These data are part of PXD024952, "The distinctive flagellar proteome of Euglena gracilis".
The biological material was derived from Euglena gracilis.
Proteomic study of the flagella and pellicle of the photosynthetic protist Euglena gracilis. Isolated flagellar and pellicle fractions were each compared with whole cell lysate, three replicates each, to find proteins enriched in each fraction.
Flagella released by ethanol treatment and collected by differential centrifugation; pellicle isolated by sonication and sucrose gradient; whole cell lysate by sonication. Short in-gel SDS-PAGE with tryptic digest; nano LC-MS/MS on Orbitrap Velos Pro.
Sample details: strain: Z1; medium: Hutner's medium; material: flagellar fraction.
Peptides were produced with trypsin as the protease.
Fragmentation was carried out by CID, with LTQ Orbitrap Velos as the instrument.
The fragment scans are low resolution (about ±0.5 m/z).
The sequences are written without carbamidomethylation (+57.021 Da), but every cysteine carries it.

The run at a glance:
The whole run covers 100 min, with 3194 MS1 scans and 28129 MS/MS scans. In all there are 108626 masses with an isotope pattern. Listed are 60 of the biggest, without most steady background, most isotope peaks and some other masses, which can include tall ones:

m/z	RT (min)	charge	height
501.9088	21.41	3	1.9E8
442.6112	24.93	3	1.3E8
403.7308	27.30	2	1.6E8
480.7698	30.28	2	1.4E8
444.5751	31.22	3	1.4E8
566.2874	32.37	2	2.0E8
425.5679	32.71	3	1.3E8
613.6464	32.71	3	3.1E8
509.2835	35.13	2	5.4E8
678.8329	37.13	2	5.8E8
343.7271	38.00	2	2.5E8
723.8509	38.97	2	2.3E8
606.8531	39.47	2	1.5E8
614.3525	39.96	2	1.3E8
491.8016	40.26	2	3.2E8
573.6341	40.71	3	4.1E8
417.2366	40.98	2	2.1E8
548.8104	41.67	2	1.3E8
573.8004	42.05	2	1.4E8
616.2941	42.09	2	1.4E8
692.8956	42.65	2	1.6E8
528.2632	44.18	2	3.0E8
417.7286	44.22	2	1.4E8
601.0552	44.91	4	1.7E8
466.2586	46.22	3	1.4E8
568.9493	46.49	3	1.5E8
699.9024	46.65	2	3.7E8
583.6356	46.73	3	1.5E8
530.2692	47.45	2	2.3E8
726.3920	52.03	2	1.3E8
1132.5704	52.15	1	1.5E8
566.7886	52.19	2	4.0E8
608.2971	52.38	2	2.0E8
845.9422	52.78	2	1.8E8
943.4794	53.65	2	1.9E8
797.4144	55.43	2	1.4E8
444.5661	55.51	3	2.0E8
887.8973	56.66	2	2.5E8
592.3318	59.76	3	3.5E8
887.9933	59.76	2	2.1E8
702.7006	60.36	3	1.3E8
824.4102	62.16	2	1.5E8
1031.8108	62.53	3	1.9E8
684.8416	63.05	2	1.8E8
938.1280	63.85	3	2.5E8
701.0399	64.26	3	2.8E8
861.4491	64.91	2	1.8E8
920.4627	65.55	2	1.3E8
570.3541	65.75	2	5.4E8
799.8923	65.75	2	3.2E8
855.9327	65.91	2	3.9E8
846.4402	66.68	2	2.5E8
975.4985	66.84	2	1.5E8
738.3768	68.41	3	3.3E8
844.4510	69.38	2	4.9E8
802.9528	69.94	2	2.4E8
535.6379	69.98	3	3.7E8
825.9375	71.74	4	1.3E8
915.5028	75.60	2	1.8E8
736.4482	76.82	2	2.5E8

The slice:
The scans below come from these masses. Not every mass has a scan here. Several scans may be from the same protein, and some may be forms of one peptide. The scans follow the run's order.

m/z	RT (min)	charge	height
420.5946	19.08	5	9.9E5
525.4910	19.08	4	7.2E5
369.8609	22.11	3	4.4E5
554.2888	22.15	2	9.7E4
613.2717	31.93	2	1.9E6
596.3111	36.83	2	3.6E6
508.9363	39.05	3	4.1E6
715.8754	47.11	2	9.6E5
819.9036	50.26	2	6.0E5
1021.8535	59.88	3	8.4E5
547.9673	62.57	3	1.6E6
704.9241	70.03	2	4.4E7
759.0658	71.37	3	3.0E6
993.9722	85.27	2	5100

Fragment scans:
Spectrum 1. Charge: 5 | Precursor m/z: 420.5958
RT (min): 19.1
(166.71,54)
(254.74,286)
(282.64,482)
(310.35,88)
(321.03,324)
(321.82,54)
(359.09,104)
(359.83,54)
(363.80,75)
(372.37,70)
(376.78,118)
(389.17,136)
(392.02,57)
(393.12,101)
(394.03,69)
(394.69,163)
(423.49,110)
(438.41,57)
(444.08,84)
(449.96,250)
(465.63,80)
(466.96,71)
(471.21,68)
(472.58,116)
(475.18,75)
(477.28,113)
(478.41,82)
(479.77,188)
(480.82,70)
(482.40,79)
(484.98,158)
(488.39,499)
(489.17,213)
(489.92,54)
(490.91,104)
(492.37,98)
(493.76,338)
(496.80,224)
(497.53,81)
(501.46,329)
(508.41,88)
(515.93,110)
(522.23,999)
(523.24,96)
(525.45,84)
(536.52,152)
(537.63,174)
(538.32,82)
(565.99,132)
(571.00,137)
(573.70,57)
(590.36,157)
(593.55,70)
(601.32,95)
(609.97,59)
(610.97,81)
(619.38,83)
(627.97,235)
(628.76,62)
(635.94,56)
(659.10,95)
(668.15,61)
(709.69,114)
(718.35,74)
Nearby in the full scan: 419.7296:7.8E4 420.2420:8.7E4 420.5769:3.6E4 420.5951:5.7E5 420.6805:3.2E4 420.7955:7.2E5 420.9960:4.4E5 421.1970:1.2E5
Marked peaks: [(522.23, "y13 3+"), (488.39, "y12 3+"), (389.17, "b4"), (376.78, "b7 2+"), (609.97, "y10 2+"), (166.71, "b3 2+")]
Suggested sequence: PPHGFTDEEEDRRDEAAK 85%
Source protein: PCDUF4201 (A0A345VNP8, Euglena gracilis)

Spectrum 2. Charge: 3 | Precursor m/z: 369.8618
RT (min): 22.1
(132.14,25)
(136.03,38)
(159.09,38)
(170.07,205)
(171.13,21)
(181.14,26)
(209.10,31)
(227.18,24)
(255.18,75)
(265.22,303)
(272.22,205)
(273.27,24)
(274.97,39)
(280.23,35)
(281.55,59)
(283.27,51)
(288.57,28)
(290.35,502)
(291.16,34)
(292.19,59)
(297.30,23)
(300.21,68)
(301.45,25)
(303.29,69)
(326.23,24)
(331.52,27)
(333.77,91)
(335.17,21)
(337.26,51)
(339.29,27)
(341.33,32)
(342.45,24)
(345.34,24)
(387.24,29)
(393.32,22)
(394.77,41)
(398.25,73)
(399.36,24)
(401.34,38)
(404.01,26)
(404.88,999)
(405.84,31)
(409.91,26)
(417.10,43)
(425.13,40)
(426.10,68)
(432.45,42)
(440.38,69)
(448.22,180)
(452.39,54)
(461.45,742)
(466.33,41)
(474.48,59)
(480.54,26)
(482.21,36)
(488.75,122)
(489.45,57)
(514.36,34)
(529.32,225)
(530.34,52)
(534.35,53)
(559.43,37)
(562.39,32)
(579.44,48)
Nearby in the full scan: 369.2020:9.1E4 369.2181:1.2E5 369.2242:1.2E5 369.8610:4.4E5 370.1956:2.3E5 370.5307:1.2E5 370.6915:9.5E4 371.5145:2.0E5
Marked peaks: [(404.88, "y7 2+"), (461.45, "y8 2+"), (290.35, "b5 2+"), (265.22, "y4 2+"), (529.32, "y4"), (272.22, "a2"), (333.77, "y5 2+"), (303.29, "y2"), (300.21, "b2"), (530.34, "y4 iso1")]
Suggested sequence: WIAAHPEQR 99%
Source protein: Aldo/keto reductase (Q27SQ2, Euglena gracilis)

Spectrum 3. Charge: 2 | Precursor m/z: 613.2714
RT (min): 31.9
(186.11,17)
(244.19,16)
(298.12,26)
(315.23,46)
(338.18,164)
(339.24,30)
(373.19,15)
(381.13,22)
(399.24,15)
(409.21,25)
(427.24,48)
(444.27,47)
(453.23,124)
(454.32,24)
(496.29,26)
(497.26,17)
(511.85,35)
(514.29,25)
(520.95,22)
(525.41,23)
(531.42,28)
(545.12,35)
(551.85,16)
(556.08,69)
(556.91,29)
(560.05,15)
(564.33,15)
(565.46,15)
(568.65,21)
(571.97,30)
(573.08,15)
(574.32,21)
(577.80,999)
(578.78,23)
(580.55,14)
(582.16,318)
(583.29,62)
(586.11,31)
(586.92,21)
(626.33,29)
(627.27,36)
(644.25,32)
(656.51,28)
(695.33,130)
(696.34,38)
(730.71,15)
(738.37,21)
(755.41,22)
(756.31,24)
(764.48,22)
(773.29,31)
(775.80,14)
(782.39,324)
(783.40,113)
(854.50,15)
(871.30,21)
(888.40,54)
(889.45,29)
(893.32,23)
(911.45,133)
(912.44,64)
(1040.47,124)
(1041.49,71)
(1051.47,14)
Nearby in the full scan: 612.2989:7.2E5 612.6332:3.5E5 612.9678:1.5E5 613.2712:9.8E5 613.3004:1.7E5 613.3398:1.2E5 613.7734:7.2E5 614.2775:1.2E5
Marked peaks: [(577.80, "y9 2+"), (782.39, "y6"), (582.16, "y4"), (338.18, "y2"), (911.45, "y7"), (695.33, "y5"), (453.23, "y3"), (1040.47, "y8"), (783.40, "y6 iso1"), (1041.49, "y8 iso1"), (912.44, "y7 iso1"), (583.29, "y4 iso1"), (888.40, "b8"), (427.24, "b4-NH3"), (444.27, "b4"), (315.23, "b3"), (696.34, "y5 iso1"), (627.27, "b6-NH3"), (644.25, "b6"), (773.29, "b7"), (626.33, "b6-H2O"), (889.45, "b8 iso1"), (298.12, "b3-NH3"), (514.29, "b5-NH3"), (454.32, "y3 iso1"), (756.31, "b7-NH3"), (893.32, "y7-H2O"), (755.41, "b7-H2O"), (871.30, "b8-NH3"), (186.11, "b2"), (1051.47, "b9")]
Suggested sequence: ANEESLEDYR 99%
Source protein: PCDUF4201 (A0A345VNP8, Euglena gracilis)

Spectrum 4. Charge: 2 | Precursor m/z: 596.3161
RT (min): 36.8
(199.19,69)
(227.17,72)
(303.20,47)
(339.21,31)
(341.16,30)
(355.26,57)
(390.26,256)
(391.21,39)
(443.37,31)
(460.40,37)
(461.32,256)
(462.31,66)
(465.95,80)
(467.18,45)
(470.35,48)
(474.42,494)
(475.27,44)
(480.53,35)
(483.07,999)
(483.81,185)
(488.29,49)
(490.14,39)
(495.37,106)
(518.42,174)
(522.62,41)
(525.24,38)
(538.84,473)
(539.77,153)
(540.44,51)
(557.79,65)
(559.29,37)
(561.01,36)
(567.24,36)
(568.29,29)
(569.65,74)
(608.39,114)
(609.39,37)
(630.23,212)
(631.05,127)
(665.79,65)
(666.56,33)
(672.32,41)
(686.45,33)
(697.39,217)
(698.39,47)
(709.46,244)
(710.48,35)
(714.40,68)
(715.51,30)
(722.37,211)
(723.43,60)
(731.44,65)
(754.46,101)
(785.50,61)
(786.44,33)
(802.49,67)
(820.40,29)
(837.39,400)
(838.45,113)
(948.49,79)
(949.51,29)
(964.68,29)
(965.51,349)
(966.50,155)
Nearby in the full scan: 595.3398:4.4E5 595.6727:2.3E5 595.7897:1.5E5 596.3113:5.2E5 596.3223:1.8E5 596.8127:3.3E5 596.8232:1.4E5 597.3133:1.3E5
Marked peaks: [(483.07, "y8 2+"), (474.42, "y8-H2O 2+"), (837.39, "y7"), (965.51, "y8"), (390.26, "y3"), (461.32, "y4"), (722.37, "y6"), (966.50, "y8 iso1"), (608.39, "y5"), (838.45, "y7 iso1"), (948.49, "y8-NH3"), (227.17, "b2"), (199.19, "a2"), (714.40, "b6-NH3"), (802.49, "b7"), (462.31, "y4 iso1"), (731.44, "b6"), (785.50, "b7-NH3"), (723.43, "y6 iso1"), (355.26, "b3"), (470.35, "b4"), (303.20, "y2"), (391.21, "y3 iso1"), (609.39, "y5 iso1"), (567.24, "b5-NH3"), (786.44, "b7-NH3 iso1"), (443.37, "y4-H2O"), (715.51, "b6-NH3 iso1"), (949.51, "y8-NH3 iso1"), (820.40, "y7-NH3")]
Suggested sequence: LLQDNFASQR 90%
Source protein: PCDUF4201 (A0A345VNP8, Euglena gracilis)

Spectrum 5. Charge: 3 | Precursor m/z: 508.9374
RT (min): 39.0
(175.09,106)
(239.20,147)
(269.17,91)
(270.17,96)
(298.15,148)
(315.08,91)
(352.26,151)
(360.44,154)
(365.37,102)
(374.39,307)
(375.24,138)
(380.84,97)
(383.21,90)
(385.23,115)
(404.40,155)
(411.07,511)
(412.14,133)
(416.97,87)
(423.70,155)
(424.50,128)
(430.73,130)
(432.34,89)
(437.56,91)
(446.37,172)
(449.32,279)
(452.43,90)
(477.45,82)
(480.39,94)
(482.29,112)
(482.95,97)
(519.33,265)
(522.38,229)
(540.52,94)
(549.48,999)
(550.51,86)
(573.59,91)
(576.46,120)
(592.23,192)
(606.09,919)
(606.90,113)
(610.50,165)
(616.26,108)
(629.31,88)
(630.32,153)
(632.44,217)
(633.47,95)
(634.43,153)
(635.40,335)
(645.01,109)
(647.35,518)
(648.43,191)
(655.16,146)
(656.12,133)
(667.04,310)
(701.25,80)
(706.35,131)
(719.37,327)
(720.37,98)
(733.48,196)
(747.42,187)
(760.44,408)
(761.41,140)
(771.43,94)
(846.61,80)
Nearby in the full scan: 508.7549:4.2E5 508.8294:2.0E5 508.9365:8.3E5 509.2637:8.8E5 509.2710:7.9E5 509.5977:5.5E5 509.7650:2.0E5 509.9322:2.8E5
Marked peaks: no assignments
Suggested sequence: no confident match

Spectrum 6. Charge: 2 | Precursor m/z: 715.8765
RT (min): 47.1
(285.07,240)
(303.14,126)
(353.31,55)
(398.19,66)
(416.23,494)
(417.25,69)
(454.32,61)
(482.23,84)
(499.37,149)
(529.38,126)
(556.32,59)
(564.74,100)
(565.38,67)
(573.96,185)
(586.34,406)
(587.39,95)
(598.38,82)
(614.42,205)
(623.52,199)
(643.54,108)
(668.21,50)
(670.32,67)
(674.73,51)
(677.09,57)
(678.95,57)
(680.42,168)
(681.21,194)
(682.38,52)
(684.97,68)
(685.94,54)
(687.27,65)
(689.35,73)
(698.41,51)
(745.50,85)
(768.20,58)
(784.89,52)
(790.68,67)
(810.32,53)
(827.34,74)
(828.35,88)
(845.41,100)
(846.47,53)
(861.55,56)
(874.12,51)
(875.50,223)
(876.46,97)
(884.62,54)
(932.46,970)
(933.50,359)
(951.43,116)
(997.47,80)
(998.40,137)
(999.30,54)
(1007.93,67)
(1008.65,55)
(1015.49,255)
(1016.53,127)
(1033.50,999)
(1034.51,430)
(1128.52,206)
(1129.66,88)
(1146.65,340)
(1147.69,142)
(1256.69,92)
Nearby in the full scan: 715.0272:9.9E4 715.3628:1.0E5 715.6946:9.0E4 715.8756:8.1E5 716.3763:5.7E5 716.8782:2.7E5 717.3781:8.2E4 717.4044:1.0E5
Marked peaks: [(1033.50, "y9"), (932.46, "y8"), (416.23, "y3"), (1034.51, "y9 iso1"), (586.34, "y5"), (933.50, "y8 iso1"), (1146.65, "y10"), (1015.49, "b10"), (285.07, "b3"), (875.50, "y7"), (1128.52, "b11"), (614.42, "y11-H2O 2+"), (623.52, "y11 2+"), (573.96, "y10 2+"), (680.42, "y12 2+"), (499.37, "b5"), (1147.69, "y10 iso1"), (998.40, "b10-NH3"), (529.38, "y4"), (303.14, "y2"), (845.41, "b8"), (876.46, "y7 iso1"), (587.39, "y5 iso1"), (1256.69, "b12"), (828.35, "b8-NH3"), (1129.66, "b11 iso1"), (482.23, "b5-NH3"), (997.47, "b10-H2O"), (827.34, "b8-H2O"), (417.25, "y3 iso1"), (398.19, "b4"), (556.32, "b6"), (999.30, "b10-NH3 iso1"), (846.47, "b8 iso1")]
Suggested sequence: ANVLTGCEGILQR 99%
Source protein: Aldo/keto reductase (Q27SQ2, Euglena gracilis)

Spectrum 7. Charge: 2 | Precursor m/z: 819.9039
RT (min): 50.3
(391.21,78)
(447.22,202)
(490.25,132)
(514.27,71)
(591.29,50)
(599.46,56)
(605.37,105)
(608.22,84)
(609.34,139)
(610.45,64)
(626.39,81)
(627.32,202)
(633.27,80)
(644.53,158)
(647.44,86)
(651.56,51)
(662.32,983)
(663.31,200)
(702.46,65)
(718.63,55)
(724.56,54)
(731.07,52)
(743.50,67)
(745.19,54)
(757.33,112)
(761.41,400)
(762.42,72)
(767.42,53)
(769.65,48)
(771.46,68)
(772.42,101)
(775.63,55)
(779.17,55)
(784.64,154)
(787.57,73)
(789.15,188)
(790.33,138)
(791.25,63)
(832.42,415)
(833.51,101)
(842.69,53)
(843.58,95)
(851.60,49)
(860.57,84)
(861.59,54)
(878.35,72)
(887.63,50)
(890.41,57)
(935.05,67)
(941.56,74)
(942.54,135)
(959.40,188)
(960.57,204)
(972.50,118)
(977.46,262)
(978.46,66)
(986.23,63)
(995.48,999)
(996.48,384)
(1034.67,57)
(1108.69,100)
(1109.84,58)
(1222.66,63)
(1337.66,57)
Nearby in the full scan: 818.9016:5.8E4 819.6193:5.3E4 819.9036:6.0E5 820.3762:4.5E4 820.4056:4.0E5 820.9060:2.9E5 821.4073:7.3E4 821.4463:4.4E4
Marked peaks: [(995.48, "y9"), (662.32, "y6"), (832.42, "y8"), (761.41, "y7"), (996.48, "y9 iso1"), (977.46, "b9"), (960.57, "b9-NH3"), (627.32, "b6-NH3"), (663.31, "y6 iso1"), (959.40, "b9-H2O"), (644.53, "b6"), (490.25, "y4"), (605.37, "y5"), (833.51, "y8 iso1"), (1108.69, "y10"), (626.39, "b6-H2O"), (391.21, "y3"), (878.35, "b8"), (762.42, "y7 iso1"), (514.27, "b5-NH3"), (743.50, "y7-H2O"), (1222.66, "y11"), (1109.84, "y10 iso1"), (1337.66, "y12"), (1034.67, "b10")]
Suggested sequence: TTVDNIYAVGDVTDR 99%
Source protein: Glutathione reductase (gr, A0A7I8I5R5, Euglena gracilis)

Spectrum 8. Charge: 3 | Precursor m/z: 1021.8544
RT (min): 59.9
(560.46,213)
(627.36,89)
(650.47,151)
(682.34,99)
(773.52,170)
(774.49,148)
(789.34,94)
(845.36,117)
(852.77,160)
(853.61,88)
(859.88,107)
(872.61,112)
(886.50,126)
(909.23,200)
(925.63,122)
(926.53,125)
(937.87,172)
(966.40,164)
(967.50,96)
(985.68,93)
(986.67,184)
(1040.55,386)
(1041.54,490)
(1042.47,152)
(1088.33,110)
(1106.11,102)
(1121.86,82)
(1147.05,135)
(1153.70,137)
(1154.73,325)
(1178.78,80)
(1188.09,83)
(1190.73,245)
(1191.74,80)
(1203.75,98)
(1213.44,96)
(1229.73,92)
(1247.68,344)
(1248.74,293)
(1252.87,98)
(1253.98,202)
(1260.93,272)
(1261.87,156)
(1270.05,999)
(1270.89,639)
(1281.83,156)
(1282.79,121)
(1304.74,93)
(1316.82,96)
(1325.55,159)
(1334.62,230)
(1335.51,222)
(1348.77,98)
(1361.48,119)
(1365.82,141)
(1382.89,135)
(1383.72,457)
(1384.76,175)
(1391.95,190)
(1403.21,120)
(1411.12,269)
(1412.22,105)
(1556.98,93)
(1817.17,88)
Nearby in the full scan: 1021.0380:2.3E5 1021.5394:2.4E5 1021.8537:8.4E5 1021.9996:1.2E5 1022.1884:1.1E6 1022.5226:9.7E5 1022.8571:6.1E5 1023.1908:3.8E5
Marked peaks: [(1270.05, "y25 2+"), (1247.68, "y12"), (1248.74, "y12 iso1"), (1411.12, "b28 2+"), (1190.73, "y11"), (1334.62, "y26 2+"), (560.46, "y5"), (909.23, "b18 2+"), (937.87, "b19 2+"), (773.52, "y7"), (966.40, "b20 2+"), (1361.48, "b27 2+"), (872.61, "y8"), (859.88, "b17 2+"), (1252.87, "b25 2+"), (1229.73, "y12-H2O"), (1817.17, "b18"), (1191.74, "y11 iso1")]
Suggested sequence: VALIEPSLSHGPPNFSAVGGTCVNVGCVPK 90%
Source protein: Glutathione reductase (gr, A0A7I8I5R5, Euglena gracilis)

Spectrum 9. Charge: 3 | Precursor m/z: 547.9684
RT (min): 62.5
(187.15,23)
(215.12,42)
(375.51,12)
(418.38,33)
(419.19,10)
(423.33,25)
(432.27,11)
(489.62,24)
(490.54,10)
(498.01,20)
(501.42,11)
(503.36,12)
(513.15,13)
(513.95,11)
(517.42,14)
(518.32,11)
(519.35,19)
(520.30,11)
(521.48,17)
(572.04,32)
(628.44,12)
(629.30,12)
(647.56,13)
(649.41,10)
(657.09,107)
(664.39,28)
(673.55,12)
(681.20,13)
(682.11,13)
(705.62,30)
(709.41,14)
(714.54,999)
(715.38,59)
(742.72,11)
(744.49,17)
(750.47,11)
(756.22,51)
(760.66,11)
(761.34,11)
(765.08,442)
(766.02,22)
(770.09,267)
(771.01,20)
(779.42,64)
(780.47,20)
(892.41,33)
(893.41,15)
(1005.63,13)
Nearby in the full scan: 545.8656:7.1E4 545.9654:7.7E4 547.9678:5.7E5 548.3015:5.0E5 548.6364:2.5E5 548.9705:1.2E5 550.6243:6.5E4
Marked peaks: [(714.54, "y12 2+"), (765.08, "y13 2+"), (657.09, "y11 2+"), (779.42, "y6"), (215.12, "b2"), (892.41, "y7"), (572.04, "y9 2+"), (705.62, "y12-H2O 2+"), (664.39, "y5"), (423.33, "b8-H2O 2+"), (489.62, "b9 2+"), (187.15, "a2"), (780.47, "y6 iso1"), (893.41, "y7 iso1")]
Suggested sequence: LTDGLHLIDFEQLK 99%
Source protein: PCDUF4201 (A0A345VNP8, Euglena gracilis)

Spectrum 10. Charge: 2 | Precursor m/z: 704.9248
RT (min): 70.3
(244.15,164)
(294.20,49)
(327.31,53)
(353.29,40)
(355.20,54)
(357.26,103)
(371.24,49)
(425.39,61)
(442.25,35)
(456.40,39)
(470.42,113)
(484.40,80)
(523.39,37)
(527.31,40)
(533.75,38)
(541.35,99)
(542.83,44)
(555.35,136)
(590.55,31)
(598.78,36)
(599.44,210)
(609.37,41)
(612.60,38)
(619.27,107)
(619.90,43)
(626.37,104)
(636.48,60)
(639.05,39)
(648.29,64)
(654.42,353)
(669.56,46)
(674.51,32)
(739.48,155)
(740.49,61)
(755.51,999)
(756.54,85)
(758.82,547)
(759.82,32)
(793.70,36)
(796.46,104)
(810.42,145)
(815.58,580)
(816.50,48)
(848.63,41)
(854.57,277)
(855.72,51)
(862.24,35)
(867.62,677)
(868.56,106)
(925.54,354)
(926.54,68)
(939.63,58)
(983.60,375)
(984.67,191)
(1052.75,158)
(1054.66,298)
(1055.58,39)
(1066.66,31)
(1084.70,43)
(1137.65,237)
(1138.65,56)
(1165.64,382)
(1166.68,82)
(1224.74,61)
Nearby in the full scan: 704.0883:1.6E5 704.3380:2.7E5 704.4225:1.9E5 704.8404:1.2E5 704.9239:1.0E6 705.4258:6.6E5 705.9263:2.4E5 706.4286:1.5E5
Marked peaks: [(755.51, "y7"), (1165.64, "b12"), (925.54, "y9"), (654.42, "b7"), (1054.66, "y10"), (854.57, "y8"), (599.44, "y5"), (244.15, "y2"), (1052.75, "b11"), (810.42, "b9"), (555.35, "b6"), (470.42, "y4"), (357.26, "y3"), (756.54, "y7 iso1"), (1166.68, "b12 iso1"), (484.40, "b5"), (926.54, "y9 iso1"), (1224.74, "y12"), (636.48, "b7-H2O"), (939.63, "b10"), (355.20, "b4"), (327.31, "a4"), (855.72, "y8 iso1"), (669.56, "y13 2+"), (527.31, "a6"), (1055.58, "y10 iso1"), (456.40, "a5")]
Suggested sequence: ALGLEAVGVELLPK 99%
Source protein: Glutathione reductase (gr, A0A7I8I5R5, Euglena gracilis)

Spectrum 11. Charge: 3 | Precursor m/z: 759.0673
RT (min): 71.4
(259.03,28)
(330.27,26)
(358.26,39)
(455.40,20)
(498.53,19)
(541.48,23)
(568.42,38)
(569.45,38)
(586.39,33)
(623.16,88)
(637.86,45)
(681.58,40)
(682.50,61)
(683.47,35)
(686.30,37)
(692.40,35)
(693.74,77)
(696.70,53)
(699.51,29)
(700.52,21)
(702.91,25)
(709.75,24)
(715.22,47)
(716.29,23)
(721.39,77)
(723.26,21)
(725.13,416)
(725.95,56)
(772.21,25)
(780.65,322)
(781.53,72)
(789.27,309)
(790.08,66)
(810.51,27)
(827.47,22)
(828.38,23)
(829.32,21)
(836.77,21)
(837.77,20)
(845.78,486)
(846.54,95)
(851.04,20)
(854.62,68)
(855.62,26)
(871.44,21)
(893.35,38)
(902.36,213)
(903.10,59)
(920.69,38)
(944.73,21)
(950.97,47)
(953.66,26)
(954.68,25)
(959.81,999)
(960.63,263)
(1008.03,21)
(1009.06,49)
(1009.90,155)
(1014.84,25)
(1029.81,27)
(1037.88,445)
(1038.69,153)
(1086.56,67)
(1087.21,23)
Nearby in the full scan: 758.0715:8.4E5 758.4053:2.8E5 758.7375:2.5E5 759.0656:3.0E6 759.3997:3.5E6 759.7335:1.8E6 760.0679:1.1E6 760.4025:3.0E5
Marked peaks: [(959.81, "y18 2+"), (845.78, "y16 2+"), (1037.88, "y20 2+"), (725.13, "y14 2+"), (789.27, "y15 2+"), (902.36, "y17 2+"), (623.16, "y12 2+"), (854.62, "y8"), (358.26, "b4"), (586.39, "b6"), (699.51, "b7"), (259.03, "b3"), (953.66, "y9"), (855.62, "y8 iso1"), (827.47, "b8")]
Suggested sequence: NSGVDLIQGFGSFVDAHTVAIK 99%
Source protein: Glutathione reductase (gr, A0A7I8I5R5, Euglena gracilis)

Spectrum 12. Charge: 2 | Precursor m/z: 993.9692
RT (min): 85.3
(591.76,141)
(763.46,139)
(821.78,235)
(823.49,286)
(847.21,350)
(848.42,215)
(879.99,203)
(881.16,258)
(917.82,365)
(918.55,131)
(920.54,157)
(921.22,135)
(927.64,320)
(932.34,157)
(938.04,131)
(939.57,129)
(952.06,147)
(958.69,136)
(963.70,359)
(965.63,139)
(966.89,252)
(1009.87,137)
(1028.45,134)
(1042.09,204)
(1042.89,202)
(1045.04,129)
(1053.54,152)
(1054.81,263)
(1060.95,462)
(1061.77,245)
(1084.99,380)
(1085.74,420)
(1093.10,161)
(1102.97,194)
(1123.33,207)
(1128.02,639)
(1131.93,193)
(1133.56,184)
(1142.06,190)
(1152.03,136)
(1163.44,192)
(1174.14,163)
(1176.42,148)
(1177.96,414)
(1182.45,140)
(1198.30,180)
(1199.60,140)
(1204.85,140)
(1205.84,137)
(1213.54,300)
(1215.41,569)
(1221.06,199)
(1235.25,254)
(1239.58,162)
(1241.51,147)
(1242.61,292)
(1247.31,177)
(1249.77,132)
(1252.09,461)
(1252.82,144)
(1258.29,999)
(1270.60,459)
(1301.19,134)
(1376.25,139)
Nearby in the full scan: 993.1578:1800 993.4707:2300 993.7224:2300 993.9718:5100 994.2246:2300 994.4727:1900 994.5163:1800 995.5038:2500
Marked peaks: no assignments
Suggested sequence: no confident match

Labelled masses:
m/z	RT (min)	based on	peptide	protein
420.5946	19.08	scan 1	PPHGFTDEEEDRRDEAAK	PCDUF4201 (A0A345VNP8)
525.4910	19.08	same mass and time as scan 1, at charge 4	PPHGFTDEEEDRRDEAAK	PCDUF4201 (A0A345VNP8)
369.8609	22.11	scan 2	WIAAHPEQR	Aldo/keto reductase (Q27SQ2)
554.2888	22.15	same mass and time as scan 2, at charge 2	WIAAHPEQR	Aldo/keto reductase (Q27SQ2)
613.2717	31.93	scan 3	ANEESLEDYR	PCDUF4201 (A0A345VNP8)
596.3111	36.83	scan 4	LLQDNFASQR	PCDUF4201 (A0A345VNP8)
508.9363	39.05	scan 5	unknown	-
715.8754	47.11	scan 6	ANVLTGCEGILQR	Aldo/keto reductase (Q27SQ2)
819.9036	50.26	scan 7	TTVDNIYAVGDVTDR	Glutathione reductase (A0A7I8I5R5)
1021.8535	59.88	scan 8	VALIEPSLSHGPPNFSAVGGTCVNVGCVPK	Glutathione reductase (A0A7I8I5R5)
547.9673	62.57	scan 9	LTDGLHLIDFEQLK	PCDUF4201 (A0A345VNP8)
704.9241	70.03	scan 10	ALGLEAVGVELLPK	Glutathione reductase (A0A7I8I5R5)
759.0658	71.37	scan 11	NSGVDLIQGFGSFVDAHTVAIK	Glutathione reductase (A0A7I8I5R5)
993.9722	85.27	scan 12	unknown	-

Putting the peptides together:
- Scans 1, 3, 4 and 9: 4 peptides of PCDUF4201 (A0A345VNP8, Euglena gracilis). These scans cover residues 2-19, 67-76, 127-136 and 219-232 of its 372 residues.
- Scans 2 and 6: 2 peptides of Aldo/keto reductase (Q27SQ2, Euglena gracilis). These scans cover residues 71-79 and 121-133 of its 236 residues.
- Scans 7, 8, 10 and 11: 4 peptides of Glutathione reductase (gr, A0A7I8I5R5, Euglena gracilis). These scans cover residues 27-56, 111-132, 283-296 and 308-322 of its 478 residues.